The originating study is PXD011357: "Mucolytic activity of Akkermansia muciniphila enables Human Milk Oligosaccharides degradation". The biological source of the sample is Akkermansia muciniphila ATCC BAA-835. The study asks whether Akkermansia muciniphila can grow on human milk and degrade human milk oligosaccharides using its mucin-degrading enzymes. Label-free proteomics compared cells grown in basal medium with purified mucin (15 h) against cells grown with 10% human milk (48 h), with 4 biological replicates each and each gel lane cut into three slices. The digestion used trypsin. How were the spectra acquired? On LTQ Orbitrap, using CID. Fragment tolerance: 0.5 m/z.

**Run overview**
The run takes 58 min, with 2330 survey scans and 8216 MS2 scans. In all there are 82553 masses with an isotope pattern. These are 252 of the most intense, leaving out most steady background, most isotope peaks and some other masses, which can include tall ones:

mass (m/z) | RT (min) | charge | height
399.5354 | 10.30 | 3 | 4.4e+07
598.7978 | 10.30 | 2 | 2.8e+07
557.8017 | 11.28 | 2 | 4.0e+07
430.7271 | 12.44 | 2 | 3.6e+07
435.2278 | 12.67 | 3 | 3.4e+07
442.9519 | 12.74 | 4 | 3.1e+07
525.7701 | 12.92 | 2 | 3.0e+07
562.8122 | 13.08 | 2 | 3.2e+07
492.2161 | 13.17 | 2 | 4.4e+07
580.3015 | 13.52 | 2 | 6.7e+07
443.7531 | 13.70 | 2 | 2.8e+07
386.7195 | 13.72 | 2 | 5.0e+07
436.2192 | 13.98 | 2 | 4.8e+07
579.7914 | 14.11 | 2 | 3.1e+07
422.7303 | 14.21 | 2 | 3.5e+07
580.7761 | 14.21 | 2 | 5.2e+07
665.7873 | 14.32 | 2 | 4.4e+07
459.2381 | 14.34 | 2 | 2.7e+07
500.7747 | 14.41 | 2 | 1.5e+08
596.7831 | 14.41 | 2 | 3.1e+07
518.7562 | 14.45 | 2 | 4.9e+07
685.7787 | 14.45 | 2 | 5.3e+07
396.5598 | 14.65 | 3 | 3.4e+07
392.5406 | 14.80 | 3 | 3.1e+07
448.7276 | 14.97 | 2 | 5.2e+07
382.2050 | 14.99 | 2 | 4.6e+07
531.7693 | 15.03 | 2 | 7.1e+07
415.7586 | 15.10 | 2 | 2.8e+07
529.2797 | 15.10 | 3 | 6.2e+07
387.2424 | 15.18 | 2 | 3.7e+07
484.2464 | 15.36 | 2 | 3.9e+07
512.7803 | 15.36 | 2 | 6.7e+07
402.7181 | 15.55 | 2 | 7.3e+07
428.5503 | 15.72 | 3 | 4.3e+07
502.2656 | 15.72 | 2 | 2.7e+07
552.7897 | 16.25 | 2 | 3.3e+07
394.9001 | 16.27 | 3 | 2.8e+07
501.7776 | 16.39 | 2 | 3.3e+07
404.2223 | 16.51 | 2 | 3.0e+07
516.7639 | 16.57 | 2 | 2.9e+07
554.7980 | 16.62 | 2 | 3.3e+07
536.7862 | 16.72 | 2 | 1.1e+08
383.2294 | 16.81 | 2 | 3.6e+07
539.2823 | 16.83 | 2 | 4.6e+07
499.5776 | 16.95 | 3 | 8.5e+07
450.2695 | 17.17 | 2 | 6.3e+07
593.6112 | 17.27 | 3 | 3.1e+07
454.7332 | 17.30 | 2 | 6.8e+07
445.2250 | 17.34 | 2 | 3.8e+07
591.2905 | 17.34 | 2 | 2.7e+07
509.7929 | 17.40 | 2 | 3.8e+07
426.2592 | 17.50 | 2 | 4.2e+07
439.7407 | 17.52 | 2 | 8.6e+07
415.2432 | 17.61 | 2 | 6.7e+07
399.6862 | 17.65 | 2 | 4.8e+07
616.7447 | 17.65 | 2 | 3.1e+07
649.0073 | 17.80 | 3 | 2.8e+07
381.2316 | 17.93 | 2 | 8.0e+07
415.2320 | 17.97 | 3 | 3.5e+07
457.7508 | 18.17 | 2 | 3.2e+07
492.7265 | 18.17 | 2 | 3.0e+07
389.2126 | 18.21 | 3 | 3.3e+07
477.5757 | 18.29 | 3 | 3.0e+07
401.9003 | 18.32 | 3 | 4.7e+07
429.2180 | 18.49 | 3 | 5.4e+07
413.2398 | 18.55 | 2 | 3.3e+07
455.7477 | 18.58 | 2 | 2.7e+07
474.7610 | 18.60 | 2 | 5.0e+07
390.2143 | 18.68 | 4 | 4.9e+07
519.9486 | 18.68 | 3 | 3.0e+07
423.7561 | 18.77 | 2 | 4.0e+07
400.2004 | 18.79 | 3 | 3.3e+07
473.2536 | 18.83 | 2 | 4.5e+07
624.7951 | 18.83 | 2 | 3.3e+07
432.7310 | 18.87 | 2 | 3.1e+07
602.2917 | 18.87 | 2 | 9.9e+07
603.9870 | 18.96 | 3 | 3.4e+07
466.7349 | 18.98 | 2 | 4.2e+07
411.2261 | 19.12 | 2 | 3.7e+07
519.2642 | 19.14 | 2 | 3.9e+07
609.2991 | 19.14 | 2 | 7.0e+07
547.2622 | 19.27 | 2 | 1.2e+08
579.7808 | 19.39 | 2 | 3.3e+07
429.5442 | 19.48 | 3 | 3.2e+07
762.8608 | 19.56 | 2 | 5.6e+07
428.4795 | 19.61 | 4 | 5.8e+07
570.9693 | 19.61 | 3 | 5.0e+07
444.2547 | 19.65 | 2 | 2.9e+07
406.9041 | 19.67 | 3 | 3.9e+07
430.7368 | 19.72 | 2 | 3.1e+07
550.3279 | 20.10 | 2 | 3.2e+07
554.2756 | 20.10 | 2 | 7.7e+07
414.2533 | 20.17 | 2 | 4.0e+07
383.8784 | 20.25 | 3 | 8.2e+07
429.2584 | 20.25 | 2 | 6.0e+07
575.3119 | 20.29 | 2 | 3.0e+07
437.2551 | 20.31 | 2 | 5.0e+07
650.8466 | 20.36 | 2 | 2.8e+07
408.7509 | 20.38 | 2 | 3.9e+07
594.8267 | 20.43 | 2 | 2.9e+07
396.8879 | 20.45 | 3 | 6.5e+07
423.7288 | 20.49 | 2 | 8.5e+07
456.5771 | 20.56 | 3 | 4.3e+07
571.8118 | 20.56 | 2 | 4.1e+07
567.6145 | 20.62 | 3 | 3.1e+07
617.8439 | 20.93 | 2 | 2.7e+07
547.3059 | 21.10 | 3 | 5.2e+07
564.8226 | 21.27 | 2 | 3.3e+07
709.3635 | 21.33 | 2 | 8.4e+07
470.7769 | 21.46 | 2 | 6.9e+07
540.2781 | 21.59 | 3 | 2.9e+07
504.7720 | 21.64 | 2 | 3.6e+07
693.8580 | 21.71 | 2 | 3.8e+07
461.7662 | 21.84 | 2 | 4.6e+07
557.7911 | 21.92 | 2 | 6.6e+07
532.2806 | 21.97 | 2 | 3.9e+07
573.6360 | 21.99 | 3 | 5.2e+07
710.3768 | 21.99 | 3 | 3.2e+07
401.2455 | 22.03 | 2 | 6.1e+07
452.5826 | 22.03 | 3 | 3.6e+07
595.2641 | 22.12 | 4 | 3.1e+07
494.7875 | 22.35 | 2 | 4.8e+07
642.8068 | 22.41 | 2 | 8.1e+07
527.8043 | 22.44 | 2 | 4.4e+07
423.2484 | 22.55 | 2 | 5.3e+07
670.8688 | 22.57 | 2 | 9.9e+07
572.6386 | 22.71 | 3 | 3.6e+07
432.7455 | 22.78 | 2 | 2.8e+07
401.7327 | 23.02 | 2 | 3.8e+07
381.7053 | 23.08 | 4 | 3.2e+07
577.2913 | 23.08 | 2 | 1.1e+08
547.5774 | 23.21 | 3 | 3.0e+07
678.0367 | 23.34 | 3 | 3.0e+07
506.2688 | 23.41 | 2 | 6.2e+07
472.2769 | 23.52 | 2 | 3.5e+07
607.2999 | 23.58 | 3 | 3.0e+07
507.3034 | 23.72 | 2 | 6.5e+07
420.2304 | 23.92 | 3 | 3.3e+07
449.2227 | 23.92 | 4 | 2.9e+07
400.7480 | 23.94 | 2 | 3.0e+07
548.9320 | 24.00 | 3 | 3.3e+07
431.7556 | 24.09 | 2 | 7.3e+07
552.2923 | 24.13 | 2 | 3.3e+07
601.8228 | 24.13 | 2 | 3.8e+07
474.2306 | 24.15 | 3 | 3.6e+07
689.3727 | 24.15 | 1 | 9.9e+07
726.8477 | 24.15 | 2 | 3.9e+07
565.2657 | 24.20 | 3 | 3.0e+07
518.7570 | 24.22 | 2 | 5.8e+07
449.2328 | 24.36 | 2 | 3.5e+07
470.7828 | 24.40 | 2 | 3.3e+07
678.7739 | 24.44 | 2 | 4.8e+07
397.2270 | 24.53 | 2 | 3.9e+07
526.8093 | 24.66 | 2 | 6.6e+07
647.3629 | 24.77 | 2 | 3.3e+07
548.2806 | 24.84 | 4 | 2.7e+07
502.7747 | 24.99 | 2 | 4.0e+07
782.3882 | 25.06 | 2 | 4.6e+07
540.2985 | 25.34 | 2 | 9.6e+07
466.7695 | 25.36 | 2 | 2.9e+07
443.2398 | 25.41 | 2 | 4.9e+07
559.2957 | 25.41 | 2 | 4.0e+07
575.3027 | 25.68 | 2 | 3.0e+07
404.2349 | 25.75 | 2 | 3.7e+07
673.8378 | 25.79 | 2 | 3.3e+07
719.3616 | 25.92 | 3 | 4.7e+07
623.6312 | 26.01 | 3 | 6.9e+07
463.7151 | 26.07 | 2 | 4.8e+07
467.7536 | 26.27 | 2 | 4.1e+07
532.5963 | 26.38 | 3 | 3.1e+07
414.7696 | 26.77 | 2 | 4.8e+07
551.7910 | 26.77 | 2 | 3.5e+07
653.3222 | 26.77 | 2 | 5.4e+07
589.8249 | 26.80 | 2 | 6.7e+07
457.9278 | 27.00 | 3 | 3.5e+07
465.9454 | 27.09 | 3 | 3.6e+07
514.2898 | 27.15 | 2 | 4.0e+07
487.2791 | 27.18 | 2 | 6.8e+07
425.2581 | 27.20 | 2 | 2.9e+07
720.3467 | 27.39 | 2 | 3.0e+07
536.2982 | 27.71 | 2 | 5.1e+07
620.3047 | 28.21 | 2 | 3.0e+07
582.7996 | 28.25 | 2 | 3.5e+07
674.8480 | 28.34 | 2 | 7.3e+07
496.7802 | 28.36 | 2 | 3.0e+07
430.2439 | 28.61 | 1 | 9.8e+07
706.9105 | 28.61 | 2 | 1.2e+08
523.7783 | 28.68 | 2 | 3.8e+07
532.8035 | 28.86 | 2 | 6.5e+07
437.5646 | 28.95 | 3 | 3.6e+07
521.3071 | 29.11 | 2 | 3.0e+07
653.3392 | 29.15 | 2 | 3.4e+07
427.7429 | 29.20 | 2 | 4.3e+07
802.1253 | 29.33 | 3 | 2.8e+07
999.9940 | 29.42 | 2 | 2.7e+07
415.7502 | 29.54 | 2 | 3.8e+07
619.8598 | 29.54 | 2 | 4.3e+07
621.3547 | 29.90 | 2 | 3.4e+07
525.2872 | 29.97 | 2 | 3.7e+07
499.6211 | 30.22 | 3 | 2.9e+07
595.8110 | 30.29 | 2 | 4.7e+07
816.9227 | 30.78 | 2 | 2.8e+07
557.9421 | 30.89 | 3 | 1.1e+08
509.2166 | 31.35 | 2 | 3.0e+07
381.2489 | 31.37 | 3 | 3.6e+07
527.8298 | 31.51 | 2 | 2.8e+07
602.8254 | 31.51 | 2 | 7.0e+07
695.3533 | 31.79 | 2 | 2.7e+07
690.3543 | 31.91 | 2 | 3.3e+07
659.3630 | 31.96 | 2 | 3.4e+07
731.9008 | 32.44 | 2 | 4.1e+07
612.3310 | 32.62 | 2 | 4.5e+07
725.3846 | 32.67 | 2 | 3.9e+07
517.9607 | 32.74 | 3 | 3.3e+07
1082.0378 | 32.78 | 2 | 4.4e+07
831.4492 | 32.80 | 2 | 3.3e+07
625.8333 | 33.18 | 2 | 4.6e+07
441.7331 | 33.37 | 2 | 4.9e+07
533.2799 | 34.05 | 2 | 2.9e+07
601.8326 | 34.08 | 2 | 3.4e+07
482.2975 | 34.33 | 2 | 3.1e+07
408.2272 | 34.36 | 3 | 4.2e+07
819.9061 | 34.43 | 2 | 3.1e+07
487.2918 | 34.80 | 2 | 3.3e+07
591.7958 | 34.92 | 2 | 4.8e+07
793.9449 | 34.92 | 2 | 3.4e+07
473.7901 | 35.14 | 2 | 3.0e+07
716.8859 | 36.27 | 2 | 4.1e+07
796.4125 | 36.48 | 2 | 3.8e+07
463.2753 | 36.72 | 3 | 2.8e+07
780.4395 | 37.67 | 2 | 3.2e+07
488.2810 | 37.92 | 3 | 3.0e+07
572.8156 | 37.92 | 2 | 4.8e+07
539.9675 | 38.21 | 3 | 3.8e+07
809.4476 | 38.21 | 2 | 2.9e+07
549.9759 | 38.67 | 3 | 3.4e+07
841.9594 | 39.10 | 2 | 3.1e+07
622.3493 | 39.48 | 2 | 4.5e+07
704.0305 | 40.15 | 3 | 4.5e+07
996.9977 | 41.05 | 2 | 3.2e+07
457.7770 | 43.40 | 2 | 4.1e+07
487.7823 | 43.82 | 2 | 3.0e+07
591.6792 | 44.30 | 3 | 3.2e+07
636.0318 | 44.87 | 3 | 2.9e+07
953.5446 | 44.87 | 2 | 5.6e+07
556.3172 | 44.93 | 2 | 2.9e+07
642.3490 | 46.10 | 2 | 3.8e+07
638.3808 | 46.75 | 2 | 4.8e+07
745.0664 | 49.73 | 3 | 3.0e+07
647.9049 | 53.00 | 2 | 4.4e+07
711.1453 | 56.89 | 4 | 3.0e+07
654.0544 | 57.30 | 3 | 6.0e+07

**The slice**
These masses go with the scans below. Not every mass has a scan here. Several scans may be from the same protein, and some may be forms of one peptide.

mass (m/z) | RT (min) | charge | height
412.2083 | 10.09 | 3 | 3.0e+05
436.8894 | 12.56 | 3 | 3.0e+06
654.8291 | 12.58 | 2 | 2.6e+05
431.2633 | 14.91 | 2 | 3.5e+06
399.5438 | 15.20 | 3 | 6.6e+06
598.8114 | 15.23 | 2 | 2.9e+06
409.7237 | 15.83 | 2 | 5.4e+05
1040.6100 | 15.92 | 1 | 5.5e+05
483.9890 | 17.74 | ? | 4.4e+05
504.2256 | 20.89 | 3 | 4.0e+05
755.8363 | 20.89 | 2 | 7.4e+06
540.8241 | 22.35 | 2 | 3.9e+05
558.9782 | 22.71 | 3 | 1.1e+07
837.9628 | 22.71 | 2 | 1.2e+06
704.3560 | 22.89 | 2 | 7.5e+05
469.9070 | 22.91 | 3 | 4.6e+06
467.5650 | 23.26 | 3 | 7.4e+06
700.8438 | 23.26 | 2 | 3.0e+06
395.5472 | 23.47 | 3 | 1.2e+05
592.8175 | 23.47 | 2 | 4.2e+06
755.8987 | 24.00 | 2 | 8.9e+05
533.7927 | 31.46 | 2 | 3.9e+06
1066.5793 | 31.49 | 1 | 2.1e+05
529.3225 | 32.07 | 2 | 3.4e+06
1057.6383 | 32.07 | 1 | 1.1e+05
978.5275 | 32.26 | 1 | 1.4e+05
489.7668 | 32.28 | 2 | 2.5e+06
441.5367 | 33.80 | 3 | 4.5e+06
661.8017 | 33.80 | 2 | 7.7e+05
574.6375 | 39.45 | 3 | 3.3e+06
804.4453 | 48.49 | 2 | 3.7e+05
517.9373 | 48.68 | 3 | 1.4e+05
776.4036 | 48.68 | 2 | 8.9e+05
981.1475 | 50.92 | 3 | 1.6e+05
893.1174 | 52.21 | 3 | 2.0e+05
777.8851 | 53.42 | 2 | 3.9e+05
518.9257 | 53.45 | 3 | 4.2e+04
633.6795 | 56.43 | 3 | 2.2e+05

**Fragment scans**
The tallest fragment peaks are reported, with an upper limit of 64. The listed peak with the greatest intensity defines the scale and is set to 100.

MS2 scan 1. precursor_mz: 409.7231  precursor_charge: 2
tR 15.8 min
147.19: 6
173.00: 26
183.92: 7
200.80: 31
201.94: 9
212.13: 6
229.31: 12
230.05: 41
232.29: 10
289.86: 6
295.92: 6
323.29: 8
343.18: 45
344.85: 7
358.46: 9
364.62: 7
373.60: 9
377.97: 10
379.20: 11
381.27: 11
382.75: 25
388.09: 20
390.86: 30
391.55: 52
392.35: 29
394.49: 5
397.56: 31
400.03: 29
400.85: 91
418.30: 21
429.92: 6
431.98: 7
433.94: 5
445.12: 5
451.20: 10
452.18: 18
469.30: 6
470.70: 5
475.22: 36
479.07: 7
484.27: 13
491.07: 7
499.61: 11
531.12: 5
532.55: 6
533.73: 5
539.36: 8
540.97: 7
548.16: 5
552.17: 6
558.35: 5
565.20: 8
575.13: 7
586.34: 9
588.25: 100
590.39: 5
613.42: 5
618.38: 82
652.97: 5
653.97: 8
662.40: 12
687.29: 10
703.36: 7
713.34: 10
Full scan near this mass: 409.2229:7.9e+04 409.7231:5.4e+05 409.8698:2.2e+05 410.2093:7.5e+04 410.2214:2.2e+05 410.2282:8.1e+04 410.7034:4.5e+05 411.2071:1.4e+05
Call: SISIGEGR (low); or NDLSGAIK as its M+1 isotope (very low)
Another sequence also explains some of the peaks.
Source protein: FeS assembly protein SufB (Amuc_0488, B2UNV6), if the peptide is right
Assignments, taking the likeliest candidate: 173.00 is a2+, 400.85 is prec-H2O++, 418.30 is y4+, 531.12 is y5+, 618.38 is y6+, 713.34 is y7-H2O+

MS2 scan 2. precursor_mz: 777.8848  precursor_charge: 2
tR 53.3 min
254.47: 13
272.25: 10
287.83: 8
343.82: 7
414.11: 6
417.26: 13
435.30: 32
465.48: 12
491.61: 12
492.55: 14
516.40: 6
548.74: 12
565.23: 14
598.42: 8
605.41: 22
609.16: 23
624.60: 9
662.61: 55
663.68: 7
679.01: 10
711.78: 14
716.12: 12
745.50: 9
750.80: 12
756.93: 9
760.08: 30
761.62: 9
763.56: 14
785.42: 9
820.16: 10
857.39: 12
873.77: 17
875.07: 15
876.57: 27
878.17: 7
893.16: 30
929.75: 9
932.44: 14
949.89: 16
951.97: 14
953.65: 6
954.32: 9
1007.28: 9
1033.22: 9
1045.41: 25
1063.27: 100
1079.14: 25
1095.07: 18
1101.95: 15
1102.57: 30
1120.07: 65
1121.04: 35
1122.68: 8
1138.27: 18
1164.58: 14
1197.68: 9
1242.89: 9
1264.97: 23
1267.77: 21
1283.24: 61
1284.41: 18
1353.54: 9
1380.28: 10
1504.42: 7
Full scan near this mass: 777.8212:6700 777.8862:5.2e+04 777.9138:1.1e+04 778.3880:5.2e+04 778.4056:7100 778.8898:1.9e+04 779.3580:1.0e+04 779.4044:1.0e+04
Call: TWEDFLTGLGYPR (high)
Source protein: Alpha-N-acetylglucosaminidase (Amuc_1220, B2URG0)
Assignments: 272.25 is y2+, 417.26 is b3+, 435.30 is y3+, 492.55 is y4+, 605.41 is y5+, 662.61 is y6+, 663.68 is y6+ isotope, 745.50 is y7-H2O+, 763.56 is y7+, 876.57 is y8+, 932.44 is b8-H2O+, 1045.41 is b9-H2O+, 1102.57 is b10-H2O+, 1267.77 is y11+

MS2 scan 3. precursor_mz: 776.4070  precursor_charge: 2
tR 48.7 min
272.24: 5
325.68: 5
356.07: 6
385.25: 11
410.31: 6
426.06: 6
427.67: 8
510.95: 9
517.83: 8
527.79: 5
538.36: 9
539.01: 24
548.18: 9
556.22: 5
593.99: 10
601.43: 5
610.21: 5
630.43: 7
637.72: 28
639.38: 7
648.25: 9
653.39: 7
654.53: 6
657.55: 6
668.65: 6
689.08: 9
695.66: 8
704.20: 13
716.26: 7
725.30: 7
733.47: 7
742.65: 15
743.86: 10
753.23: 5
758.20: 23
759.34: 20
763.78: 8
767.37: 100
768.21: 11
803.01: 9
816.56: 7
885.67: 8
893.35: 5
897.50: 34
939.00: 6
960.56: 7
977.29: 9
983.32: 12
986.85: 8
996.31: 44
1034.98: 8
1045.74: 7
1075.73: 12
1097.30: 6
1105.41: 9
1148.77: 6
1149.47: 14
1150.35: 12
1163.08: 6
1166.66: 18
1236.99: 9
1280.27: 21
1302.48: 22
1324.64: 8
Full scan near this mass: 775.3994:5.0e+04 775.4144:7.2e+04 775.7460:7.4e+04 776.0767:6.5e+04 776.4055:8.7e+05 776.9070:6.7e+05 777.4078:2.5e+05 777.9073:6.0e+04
Call: QWAGLVSDFYLPR (high)
Source protein: Alpha-N-acetylglucosaminidase (Amuc_1220, B2URG0)
Assignments: 272.24 is y2+, 385.25 is y3+, 426.06 is b4-NH3+, 538.36 is b5-H2O+, 548.18 is y4+, 556.22 is b5+, 725.30 is b7-NH3+, 767.37 is prec-H2O++, 897.50 is y7+, 996.31 is y8+, 1149.47 is b10-H2O+ or y10-NH3+, 1166.66 is y10+

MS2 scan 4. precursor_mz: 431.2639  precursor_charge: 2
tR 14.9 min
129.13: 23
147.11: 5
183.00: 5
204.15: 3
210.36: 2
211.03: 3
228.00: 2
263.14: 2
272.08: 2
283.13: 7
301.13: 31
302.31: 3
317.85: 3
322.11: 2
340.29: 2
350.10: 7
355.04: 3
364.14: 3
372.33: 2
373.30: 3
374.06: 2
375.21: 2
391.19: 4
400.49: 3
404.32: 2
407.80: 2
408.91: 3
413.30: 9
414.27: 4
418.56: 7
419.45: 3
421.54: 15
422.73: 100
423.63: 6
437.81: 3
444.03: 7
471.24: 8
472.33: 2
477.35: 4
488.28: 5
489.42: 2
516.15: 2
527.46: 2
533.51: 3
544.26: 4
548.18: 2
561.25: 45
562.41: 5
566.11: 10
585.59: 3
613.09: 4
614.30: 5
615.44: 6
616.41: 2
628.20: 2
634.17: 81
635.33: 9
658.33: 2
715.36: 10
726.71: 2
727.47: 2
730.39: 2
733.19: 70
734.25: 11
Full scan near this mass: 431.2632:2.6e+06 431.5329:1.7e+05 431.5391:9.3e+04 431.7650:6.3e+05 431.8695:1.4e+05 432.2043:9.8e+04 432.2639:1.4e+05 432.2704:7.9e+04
Call: KVYGIPGK (high)
Source protein: Alpha-N-acetylglucosaminidase (Amuc_1220, B2URG0)
Assignments: 129.13 is y1-H2O+, 147.11 is y1+, 204.15 is y2+, 211.03 is b2-NH3+, 283.13 is y3-H2O+, 301.13 is y3+, 391.19 is b3+, 471.24 is y5+, 472.33 is y5+ isotope, 544.26 is b5-NH3+, 561.25 is b5+, 562.41 is b5+ isotope, 634.17 is y6+, 635.33 is y6+ isotope, 658.33 is b6+, 715.36 is b7+, 733.19 is y7+, 734.25 is y7+ isotope

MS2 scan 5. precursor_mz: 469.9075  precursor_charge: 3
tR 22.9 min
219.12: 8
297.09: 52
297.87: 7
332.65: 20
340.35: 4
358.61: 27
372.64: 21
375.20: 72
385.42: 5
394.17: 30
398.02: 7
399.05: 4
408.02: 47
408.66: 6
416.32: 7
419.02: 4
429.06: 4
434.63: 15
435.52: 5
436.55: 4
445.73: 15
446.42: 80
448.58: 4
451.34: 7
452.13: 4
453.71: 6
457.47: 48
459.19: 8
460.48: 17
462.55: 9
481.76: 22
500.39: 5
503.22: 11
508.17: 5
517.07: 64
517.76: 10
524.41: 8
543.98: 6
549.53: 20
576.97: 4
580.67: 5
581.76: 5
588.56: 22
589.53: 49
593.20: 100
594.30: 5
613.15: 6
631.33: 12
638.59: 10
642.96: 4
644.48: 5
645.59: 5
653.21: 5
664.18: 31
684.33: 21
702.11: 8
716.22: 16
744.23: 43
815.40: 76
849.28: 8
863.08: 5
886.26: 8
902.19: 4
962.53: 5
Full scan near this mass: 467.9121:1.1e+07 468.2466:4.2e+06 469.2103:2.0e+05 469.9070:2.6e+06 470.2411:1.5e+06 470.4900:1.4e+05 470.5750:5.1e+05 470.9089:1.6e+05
Call: MVRDELAFAGNGK (high)
Source protein: Alpha-N-acetylglucosaminidase (Amuc_1220, B2URG0)
Assignments: 297.09 is y6++, 332.65 is y7++, 372.64 is b6++, 375.20 is y4+, 408.02 is b7++, 446.42 is y5+, 453.71 is y9++, 481.76 is b8++, 517.07 is b9++, 589.53 is y11++, 593.20 is y6+, 594.30 is y6+ isotope, 631.33 is b5+ or b12++, 638.59 is y12++, 664.18 is y7+, 744.23 is b6+, 815.40 is b7+, 962.53 is b8+

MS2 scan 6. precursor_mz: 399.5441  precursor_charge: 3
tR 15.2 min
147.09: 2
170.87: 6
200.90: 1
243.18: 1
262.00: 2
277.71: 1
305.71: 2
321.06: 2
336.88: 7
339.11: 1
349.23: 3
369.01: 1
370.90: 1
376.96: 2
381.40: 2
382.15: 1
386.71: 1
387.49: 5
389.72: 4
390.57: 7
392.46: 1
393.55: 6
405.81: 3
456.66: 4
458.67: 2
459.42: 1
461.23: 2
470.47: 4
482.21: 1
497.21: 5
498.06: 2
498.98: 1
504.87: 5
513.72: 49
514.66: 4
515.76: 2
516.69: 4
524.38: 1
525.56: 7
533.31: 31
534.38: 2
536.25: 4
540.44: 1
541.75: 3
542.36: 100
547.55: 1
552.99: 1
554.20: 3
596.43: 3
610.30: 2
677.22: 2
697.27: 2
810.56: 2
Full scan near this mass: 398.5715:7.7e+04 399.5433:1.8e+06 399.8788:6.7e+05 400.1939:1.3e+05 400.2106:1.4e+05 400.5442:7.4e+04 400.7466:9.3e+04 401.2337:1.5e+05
Call: LGSELSGYKDK (high)
Source protein: Alpha-N-acetylglucosaminidase (Amuc_1220, B2URG0)
Assignments: 349.23 is y6++, 405.81 is y7++, 470.47 is y8++, 513.72 is y9++, 533.31 is y10-H2O++, 536.25 is y4-NH3+, 542.36 is y10++, 610.30 is y5+, 697.27 is y6+

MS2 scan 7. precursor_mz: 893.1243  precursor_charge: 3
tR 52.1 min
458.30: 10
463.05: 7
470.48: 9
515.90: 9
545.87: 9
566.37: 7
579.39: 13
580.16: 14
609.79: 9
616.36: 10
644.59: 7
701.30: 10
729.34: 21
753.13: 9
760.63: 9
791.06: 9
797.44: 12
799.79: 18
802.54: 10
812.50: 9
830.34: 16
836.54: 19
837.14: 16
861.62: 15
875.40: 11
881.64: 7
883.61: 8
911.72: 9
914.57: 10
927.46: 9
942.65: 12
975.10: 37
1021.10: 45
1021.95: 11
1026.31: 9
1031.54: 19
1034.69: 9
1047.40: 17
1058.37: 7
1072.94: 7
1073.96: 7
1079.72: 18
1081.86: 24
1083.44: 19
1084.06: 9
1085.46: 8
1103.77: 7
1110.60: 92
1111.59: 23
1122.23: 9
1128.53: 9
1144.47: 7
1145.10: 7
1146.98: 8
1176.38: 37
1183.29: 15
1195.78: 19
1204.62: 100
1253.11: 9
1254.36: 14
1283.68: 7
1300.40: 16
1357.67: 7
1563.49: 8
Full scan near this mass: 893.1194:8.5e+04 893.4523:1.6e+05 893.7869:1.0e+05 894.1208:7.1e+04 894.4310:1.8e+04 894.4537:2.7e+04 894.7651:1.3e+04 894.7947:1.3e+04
Call: GLVGMGTLSEGLETNPLHYALFSDR (fairly high)
Source protein: Alpha-N-acetylglucosaminidase (Amuc_1220, B2URG0)
Assignments: 458.30 is b5+, 609.79 is y10++, 616.36 is b7+, 729.34 is b8+, 836.54 is y23+++, 927.46 is b10-H2O+, 975.10 is y17++, 1021.10 is b20++, 1031.54 is y18++, 1072.94 is y19-H2O++, 1110.60 is y20++, 1176.38 is y21++, 1204.62 is y22++, 1254.36 is y23++

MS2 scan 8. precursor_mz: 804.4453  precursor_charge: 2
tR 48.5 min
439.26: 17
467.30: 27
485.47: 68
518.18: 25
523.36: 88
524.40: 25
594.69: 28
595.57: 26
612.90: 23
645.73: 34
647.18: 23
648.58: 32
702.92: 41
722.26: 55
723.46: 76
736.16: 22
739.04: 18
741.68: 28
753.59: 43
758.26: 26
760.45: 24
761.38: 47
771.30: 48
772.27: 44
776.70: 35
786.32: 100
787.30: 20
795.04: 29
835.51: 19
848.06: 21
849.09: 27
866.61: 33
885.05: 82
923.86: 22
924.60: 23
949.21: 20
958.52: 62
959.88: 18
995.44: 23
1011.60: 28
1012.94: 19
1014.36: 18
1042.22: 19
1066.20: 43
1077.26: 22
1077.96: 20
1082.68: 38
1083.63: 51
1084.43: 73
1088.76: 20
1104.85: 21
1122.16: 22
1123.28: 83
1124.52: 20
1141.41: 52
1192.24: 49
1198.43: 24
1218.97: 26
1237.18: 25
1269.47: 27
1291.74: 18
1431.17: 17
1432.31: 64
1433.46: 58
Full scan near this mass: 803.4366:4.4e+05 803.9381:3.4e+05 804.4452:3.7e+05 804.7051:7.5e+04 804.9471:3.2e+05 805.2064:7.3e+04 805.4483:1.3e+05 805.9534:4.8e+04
Call: ALEVLSFSIYNPVR (high)
Source protein: Alpha-N-acetylglucosaminidase (Amuc_1220, B2URG0)
Assignments: 467.30 is y4-H2O+, 485.47 is y4+, 760.45 is b7+, 761.38 is y6+, 995.44 is y8+, 1082.68 is y9+

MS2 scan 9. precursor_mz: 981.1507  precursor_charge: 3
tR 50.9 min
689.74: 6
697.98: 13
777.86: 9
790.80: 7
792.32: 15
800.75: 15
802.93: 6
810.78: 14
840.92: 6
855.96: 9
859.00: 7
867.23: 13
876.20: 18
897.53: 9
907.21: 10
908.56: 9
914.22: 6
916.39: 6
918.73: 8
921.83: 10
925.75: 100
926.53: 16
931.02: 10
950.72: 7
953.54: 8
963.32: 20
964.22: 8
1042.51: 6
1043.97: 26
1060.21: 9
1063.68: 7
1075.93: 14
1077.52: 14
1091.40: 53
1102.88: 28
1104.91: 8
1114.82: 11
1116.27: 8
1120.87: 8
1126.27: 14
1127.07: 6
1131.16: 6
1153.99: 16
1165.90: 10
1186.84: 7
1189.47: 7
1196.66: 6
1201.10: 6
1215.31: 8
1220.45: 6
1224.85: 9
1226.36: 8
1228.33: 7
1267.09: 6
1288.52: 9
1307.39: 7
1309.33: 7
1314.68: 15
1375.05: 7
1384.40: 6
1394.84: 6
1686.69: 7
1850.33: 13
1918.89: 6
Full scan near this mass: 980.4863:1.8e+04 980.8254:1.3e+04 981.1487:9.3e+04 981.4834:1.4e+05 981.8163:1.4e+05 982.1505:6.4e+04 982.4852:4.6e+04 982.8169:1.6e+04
Call: MEQLGMTPVLQGYVGFVPSDFQENVR (fairly high)
Source protein: Alpha-N-acetylglucosaminidase (Amuc_1220, B2URG0)
Assignments: 697.98 is y12++, 792.32 is y6+, 802.93 is b15++, 876.20 is b16++, 907.21 is y7+, 921.83 is y16++, 925.75 is b17++, 1075.93 is y19++ or b20++, 1091.40 is y9+, 1126.27 is y20++, 1220.45 is y22++, 1228.33 is b11+, 1375.05 is b25-H2O++, 1384.40 is b25++

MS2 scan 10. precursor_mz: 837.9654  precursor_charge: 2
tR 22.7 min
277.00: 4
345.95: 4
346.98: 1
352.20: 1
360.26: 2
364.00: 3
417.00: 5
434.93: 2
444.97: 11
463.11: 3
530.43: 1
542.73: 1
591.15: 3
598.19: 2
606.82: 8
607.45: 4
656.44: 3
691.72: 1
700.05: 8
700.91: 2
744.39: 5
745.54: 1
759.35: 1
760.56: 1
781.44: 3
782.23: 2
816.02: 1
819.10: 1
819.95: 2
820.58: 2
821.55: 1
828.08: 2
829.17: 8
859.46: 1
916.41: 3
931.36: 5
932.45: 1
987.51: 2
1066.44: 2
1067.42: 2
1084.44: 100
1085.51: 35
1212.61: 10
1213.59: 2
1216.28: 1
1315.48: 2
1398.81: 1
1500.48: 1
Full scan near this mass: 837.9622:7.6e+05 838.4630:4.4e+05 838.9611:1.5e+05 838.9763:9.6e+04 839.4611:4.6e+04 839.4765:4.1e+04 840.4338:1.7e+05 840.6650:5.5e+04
Call: IYSVKPAGDTLAVANR (high)
Source protein: Alpha-N-acetylglucosaminidase (Amuc_1220, B2URG0)
Assignments: 277.00 is b2+, 345.95 is b3-H2O+, 364.00 is b3+, 444.97 is b4-H2O+, 463.11 is b4+, 591.15 is b5+, 606.82 is y12++, 656.44 is y13++, 700.05 is y14++, 744.39 is y7+, 745.54 is y7+ isotope, 781.44 is y15++, 916.41 is y9+, 931.36 is b9+, 932.45 is b9+ isotope, 987.51 is y10+, 1067.42 is y11-NH3+, 1084.44 is y11+, 1085.51 is y11+ isotope, 1212.61 is y12+, 1213.59 is y12+ isotope, 1315.48 is b13+

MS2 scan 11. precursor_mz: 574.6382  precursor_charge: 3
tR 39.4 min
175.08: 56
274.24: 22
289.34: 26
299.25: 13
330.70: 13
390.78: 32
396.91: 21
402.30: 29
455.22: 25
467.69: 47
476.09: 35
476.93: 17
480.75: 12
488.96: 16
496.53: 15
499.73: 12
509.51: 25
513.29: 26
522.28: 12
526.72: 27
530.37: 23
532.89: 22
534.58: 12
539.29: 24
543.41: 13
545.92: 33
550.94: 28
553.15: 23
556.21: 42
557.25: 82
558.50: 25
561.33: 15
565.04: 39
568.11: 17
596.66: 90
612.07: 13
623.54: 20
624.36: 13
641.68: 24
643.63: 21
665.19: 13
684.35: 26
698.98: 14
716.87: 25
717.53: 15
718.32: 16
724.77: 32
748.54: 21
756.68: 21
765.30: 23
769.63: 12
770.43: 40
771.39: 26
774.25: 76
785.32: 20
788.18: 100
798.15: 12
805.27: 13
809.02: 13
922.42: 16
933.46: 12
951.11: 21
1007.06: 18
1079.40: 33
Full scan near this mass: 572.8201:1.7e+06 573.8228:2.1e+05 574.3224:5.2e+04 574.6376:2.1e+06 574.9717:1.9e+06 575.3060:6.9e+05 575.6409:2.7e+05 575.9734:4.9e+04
Call: QALADAAFYQLQQVR (high)
Source protein: Alpha-N-acetylglucosaminidase (Amuc_1220, B2URG0)
Assignments: 175.08 is y1+, 274.24 is y2+, 402.30 is y3+, 467.69 is y7++, 476.09 is b9++, 513.29 is y4-NH3+, 530.37 is y4+, 553.15 is b6-NH3+, 596.66 is b11++, 724.77 is b13++, 774.25 is b14++, 788.18 is b8+, 1079.40 is b10+

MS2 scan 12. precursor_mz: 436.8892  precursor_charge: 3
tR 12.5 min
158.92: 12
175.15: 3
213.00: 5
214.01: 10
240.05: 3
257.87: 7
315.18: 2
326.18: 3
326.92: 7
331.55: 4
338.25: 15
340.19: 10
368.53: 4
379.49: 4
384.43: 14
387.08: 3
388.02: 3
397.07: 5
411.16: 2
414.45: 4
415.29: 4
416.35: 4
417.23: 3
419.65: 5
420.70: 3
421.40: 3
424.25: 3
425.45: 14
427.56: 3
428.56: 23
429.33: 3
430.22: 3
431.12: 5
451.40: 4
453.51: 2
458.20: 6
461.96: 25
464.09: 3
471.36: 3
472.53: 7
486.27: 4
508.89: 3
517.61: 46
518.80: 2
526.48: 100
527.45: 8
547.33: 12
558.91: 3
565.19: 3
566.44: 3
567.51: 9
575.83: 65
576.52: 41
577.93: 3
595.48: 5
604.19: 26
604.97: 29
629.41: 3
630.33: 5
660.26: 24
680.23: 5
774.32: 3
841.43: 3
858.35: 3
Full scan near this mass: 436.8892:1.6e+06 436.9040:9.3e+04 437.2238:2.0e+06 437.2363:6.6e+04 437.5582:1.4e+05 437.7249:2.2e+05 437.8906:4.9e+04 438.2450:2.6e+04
Call: TGVENKDNIYR (high)
Source protein: Alpha-N-acetylglucosaminidase (Amuc_1220, B2URG0)
Assignments: 158.92 is b2+, 175.15 is y1+, 240.05 is b3-H2O+, 338.25 is y2+, 384.43 is y9+++, 387.08 is b4+, 461.96 is y7++, 517.61 is y8-H2O++ or y8-NH3++, 526.48 is y8++, 547.33 is y4-H2O+, 565.19 is y4+, 567.51 is b10++ or y9-NH3++, 575.83 is y9++, 604.19 is y10++, 680.23 is y5+, 858.35 is b8+

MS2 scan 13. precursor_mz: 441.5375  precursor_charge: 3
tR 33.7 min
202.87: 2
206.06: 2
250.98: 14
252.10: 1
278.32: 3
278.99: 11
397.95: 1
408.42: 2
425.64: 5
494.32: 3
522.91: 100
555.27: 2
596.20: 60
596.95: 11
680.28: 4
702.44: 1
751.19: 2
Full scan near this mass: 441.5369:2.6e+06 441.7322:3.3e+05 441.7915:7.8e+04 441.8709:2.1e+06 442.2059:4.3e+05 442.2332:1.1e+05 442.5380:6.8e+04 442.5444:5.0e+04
Call: MFGGDLFHEGGR (high)
Source protein: Alpha-N-acetylglucosaminidase (Amuc_1220, B2URG0)
Assignments: 250.98 is a2+, 278.32 is y5++, 278.99 is b2+, 494.32 is y9++, 522.91 is y10++, 555.27 is y5+, 596.20 is y11++, 702.44 is y6+

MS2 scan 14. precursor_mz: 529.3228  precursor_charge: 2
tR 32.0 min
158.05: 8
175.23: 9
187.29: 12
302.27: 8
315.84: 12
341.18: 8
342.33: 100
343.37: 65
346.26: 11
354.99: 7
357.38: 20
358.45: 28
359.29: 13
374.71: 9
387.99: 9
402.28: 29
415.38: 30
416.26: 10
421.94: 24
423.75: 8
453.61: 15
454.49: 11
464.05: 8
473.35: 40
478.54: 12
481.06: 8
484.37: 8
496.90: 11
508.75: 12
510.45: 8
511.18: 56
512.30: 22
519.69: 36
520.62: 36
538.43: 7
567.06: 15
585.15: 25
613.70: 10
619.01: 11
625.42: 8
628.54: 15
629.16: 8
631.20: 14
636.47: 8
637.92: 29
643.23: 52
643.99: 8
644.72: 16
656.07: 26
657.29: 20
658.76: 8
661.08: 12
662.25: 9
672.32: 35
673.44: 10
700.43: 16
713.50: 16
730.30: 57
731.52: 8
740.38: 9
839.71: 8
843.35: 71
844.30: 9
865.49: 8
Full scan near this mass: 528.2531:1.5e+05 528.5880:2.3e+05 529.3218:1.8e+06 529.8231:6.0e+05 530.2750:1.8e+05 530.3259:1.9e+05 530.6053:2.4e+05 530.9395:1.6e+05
Call: ITISGIAGGIR (high)
Source protein: Alpha-N-acetylglucosaminidase (Amuc_1220, B2URG0)
Assignments: 158.05 is y1-NH3+, 402.28 is y4+, 473.35 is y5+, 520.62 is prec-H2O++, 585.15 is b6+, 643.23 is y7+, 730.30 is y8+, 843.35 is y9+, 844.30 is y9+ isotope, 865.49 is b10-H2O+

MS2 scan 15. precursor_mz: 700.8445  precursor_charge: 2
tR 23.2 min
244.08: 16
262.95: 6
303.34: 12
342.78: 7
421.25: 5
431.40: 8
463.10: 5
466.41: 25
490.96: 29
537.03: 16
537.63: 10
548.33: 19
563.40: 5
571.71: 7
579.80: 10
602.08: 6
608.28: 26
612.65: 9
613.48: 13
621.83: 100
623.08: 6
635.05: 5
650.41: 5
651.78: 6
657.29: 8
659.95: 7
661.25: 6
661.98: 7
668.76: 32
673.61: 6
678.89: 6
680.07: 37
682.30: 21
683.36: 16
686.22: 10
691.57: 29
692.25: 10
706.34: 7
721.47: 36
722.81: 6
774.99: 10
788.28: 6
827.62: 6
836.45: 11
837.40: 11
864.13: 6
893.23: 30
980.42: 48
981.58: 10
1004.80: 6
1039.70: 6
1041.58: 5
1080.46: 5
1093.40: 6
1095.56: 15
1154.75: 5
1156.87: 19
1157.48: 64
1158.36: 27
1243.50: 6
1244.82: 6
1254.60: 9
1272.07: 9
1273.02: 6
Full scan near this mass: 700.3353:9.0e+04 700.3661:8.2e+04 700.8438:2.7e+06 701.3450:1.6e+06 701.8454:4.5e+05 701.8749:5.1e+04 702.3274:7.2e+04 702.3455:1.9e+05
Call: SAFDSGDLAAYRK (high)
Source protein: Alpha-N-acetylglucosaminidase (Amuc_1220, B2URG0)
Assignments: 303.34 is y2+, 421.25 is b4+, 466.41 is y3+, 490.96 is y9++, 537.03 is y4+, 548.33 is y10++, 608.28 is y5+, 621.83 is y11++, 657.29 is y12++, 680.07 is b7+, 691.57 is prec-H2O++, 721.47 is y6+, 836.45 is y7+, 893.23 is y8+, 980.42 is y9+, 981.58 is y9+ isotope, 1080.46 is b11-H2O+, 1095.56 is y10+, 1254.60 is b12+

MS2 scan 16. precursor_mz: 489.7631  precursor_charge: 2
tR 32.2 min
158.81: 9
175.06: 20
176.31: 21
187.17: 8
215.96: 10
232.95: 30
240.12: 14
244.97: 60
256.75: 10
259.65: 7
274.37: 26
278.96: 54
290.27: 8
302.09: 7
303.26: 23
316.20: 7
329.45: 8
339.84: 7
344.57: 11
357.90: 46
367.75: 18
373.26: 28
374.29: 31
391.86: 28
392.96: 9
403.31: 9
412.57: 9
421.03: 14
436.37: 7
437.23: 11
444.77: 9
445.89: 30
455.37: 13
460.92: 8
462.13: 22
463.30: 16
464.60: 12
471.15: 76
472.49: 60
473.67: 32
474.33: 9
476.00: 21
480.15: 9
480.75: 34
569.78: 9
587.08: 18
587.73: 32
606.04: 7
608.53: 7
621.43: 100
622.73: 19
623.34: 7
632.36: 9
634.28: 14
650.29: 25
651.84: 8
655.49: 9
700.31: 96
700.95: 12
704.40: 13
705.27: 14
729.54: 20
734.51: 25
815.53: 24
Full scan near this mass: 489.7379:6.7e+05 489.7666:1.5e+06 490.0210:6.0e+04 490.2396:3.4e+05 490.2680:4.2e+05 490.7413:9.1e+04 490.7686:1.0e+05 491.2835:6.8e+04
Call: YDLVDVVR (fairly high)
Source protein: Alpha-N-acetylglucosaminidase (Amuc_1220, B2URG0)
Assignments: 175.06 is y1+, 244.97 is y4++, 278.96 is b2+, 373.26 is y3+, 374.29 is b3-H2O+, 480.75 is prec-H2O++, 606.04 is b5+, 700.31 is y6+, 705.27 is b6+, 815.53 is y7+

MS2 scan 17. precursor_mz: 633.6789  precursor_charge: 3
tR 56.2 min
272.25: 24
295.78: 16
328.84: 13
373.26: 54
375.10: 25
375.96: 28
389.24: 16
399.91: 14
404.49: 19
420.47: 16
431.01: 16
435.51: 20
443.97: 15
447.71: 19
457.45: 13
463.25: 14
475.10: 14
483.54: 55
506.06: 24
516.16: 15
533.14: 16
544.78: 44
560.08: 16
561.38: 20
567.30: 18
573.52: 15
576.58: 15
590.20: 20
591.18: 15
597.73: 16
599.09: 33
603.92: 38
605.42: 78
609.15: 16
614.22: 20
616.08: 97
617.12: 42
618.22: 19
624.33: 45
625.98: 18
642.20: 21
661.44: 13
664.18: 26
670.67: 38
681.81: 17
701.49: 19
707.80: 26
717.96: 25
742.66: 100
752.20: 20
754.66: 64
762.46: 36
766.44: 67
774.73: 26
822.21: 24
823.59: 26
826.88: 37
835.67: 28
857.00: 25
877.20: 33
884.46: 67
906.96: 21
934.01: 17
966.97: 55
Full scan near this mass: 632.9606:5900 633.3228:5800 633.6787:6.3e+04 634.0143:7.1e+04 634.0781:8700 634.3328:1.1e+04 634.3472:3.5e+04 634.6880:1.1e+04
Call: unassigned

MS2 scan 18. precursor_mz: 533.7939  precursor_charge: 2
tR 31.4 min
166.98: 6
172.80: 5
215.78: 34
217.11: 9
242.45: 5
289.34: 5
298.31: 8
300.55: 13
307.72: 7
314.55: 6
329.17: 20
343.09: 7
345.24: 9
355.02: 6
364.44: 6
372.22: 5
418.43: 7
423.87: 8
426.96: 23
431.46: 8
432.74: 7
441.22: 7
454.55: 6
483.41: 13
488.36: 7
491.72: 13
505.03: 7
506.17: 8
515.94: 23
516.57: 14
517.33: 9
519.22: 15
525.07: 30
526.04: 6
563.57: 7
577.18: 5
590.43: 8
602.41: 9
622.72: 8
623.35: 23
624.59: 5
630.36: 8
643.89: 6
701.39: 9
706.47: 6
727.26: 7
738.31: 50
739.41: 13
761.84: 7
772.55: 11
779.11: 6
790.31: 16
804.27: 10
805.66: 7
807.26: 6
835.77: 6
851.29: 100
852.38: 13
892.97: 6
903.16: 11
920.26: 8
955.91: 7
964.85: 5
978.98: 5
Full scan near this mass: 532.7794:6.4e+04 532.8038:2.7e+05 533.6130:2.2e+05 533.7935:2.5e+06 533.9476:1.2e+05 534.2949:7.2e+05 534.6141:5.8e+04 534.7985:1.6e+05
Call: TNLDSYILK (high)
Source protein: Alpha-N-acetylglucosaminidase (Amuc_1220, B2URG0)
Assignments: 215.78 is b2+, 329.17 is b3+, 483.41 is y8++, 519.22 is y4-NH3+, 525.07 is prec-H2O++, 623.35 is y5+, 738.31 is y6+, 739.41 is y6+ isotope, 790.31 is b7-NH3+, 807.26 is b7+, 851.29 is y7+, 852.38 is y7+ isotope, 920.26 is b8+

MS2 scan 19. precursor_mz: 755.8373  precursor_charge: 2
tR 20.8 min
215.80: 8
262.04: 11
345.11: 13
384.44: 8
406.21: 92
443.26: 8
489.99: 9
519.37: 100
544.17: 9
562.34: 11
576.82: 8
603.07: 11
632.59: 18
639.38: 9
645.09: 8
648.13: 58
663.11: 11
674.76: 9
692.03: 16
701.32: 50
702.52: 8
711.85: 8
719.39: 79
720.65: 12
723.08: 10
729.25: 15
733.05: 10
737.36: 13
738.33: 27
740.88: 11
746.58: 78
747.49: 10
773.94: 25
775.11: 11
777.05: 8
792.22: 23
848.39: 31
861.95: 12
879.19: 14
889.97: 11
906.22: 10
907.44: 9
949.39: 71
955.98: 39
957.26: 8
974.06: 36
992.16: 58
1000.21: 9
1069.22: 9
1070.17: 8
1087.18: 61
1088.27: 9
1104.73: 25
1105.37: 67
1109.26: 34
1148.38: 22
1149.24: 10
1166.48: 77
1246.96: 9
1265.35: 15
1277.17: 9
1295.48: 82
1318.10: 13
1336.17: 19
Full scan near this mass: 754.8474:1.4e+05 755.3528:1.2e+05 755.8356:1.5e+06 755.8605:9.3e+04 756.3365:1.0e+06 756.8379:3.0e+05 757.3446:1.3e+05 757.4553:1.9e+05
Call: SQEGC(+57.02)TESIIC(+57.02)AR (high)
Source protein: Alpha-N-acetylglucosaminidase (Amuc_1220, B2URG0)
Assignments: 215.80 is b2+, 345.11 is b3+, 406.21 is y3+, 519.37 is y4+, 544.17 is b5-H2O+, 562.34 is b5+, 645.09 is b6-H2O+, 648.13 is y11++, 663.11 is b6+, 719.39 is y6+, 746.58 is prec-H2O++, 792.22 is b7+, 848.39 is y7+, 879.19 is b8+, 949.39 is y8+, 992.16 is b9+, 1105.37 is b10+, 1109.26 is y9+, 1148.38 is y10-H2O+, 1149.24 is y10-H2O+ isotope, 1166.48 is y10+, 1265.35 is b11+, 1295.48 is y11+

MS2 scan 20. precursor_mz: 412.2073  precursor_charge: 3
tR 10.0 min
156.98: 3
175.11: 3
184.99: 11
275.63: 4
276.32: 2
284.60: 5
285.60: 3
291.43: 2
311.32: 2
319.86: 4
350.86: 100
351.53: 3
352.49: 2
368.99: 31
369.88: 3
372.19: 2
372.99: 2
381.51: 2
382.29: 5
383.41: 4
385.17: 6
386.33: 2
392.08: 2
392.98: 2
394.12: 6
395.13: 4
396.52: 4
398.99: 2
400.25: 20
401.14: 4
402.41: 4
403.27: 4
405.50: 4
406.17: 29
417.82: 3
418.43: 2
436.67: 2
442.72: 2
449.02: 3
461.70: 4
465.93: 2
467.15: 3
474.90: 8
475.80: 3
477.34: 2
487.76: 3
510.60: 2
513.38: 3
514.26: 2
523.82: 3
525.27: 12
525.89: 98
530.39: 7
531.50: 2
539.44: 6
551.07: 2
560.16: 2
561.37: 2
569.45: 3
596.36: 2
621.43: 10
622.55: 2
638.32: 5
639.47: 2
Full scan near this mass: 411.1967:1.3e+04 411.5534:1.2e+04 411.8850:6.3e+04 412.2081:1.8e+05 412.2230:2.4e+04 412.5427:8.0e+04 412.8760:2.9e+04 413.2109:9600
Call: LAPAQANPC(+57.02)HR (medium)
Source protein: Chloramphenicol acetyltransferase (Amuc_0333, B2UMW6), if the peptide is right
Assignments: 175.11 is y1+, 184.99 is b2+, 350.86 is y9+++, 406.17 is prec-H2O+++, 525.89 is y9++

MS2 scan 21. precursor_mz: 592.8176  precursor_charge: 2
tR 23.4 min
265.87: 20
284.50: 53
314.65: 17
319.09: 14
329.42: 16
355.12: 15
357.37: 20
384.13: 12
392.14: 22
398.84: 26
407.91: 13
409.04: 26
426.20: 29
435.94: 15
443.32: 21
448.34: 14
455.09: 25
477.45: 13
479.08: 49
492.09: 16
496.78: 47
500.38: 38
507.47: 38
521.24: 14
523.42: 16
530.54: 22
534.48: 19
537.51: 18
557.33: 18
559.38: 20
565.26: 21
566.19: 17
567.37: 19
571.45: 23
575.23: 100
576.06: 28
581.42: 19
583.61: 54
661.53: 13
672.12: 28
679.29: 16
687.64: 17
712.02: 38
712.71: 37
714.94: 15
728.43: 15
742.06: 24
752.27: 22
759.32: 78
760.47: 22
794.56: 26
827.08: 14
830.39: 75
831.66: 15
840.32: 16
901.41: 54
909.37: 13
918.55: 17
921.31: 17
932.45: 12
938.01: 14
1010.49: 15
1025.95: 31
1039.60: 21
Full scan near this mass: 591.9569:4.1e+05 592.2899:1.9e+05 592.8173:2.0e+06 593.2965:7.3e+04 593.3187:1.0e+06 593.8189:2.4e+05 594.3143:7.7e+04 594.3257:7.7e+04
Call: SPVAAAEDVVAR (high)
Source protein: Alpha-N-acetylglucosaminidase (Amuc_1220, B2URG0)
Assignments: 355.12 is b4+, 426.20 is b5+, 559.38 is y5+, 583.61 is prec-H2O++, 759.32 is y7+, 760.47 is y7+ isotope, 830.39 is y8+, 840.32 is b9+, 901.41 is y9+, 1010.49 is b11+

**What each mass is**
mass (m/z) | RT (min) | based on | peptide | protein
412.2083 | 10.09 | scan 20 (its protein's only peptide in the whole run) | LAPAQANPC(+57.02)HR (uncertain) | Chloramphenicol acetyltransferase (B2UMW6), if the peptide is right (rests on one peptide)
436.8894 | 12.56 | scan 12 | TGVENKDNIYR | Alpha-N-acetylglucosaminidase (B2URG0)
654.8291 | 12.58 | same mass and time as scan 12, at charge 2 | TGVENKDNIYR | Alpha-N-acetylglucosaminidase (B2URG0)
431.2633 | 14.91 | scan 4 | KVYGIPGK | Alpha-N-acetylglucosaminidase (B2URG0)
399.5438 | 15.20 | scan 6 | LGSELSGYKDK | Alpha-N-acetylglucosaminidase (B2URG0)
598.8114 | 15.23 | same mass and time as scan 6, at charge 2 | LGSELSGYKDK | Alpha-N-acetylglucosaminidase (B2URG0)
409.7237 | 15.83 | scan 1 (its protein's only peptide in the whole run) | SISIGEGR (uncertain) | FeS assembly protein SufB (B2UNV6), if the peptide is right (rests on one peptide)
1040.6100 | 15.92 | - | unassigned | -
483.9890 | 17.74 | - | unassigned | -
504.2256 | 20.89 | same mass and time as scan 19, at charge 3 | SQEGC(+57.02)TESIIC(+57.02)AR | Alpha-N-acetylglucosaminidase (B2URG0)
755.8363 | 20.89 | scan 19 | SQEGC(+57.02)TESIIC(+57.02)AR | Alpha-N-acetylglucosaminidase (B2URG0)
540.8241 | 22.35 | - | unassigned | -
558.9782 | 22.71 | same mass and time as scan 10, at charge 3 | IYSVKPAGDTLAVANR | Alpha-N-acetylglucosaminidase (B2URG0)
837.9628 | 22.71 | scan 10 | IYSVKPAGDTLAVANR | Alpha-N-acetylglucosaminidase (B2URG0)
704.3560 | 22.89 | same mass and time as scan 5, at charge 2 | MVRDELAFAGNGK | Alpha-N-acetylglucosaminidase (B2URG0)
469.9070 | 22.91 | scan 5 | MVRDELAFAGNGK | Alpha-N-acetylglucosaminidase (B2URG0)
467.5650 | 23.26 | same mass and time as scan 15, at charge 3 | SAFDSGDLAAYRK | Alpha-N-acetylglucosaminidase (B2URG0)
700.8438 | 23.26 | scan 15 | SAFDSGDLAAYRK | Alpha-N-acetylglucosaminidase (B2URG0)
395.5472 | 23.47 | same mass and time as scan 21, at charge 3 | SPVAAAEDVVAR | Alpha-N-acetylglucosaminidase (B2URG0)
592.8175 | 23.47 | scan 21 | SPVAAAEDVVAR | Alpha-N-acetylglucosaminidase (B2URG0)
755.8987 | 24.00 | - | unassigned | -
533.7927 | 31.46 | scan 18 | TNLDSYILK | Alpha-N-acetylglucosaminidase (B2URG0)
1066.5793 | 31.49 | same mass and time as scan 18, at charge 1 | TNLDSYILK | Alpha-N-acetylglucosaminidase (B2URG0)
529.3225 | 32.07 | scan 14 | ITISGIAGGIR | Alpha-N-acetylglucosaminidase (B2URG0)
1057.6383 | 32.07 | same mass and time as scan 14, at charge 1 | ITISGIAGGIR | Alpha-N-acetylglucosaminidase (B2URG0)
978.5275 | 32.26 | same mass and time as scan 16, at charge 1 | YDLVDVVR | Alpha-N-acetylglucosaminidase (B2URG0)
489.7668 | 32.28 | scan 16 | YDLVDVVR | Alpha-N-acetylglucosaminidase (B2URG0)
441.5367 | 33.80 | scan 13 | MFGGDLFHEGGR | Alpha-N-acetylglucosaminidase (B2URG0)
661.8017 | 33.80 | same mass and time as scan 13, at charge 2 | MFGGDLFHEGGR | Alpha-N-acetylglucosaminidase (B2URG0)
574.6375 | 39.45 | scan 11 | QALADAAFYQLQQVR | Alpha-N-acetylglucosaminidase (B2URG0)
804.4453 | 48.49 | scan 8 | ALEVLSFSIYNPVR | Alpha-N-acetylglucosaminidase (B2URG0)
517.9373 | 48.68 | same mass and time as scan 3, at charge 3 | QWAGLVSDFYLPR | Alpha-N-acetylglucosaminidase (B2URG0)
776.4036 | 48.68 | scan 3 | QWAGLVSDFYLPR | Alpha-N-acetylglucosaminidase (B2URG0)
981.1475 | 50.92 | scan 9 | MEQLGMTPVLQGYVGFVPSDFQENVR | Alpha-N-acetylglucosaminidase (B2URG0)
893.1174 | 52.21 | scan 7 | GLVGMGTLSEGLETNPLHYALFSDR | Alpha-N-acetylglucosaminidase (B2URG0)
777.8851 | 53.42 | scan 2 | TWEDFLTGLGYPR | Alpha-N-acetylglucosaminidase (B2URG0)
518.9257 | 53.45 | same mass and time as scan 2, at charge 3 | TWEDFLTGLGYPR | Alpha-N-acetylglucosaminidase (B2URG0)
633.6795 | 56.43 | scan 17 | unassigned | -

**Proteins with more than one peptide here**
- Scans 2, 3, 4, 5, 6, 7, 8, 9, 10, 11, 12, 13, 14, 15, 16, 18, 19 and 21: 18 peptides of Alpha-N-acetylglucosaminidase (Amuc_1220, B2URG0). These scans cover residues 28-39, 60-70, 168-180, 227-252, 293-312, 408-443, 474-500, 548-583, 653-665, 694-722, 804-814 and 822-830 of its 852 residues.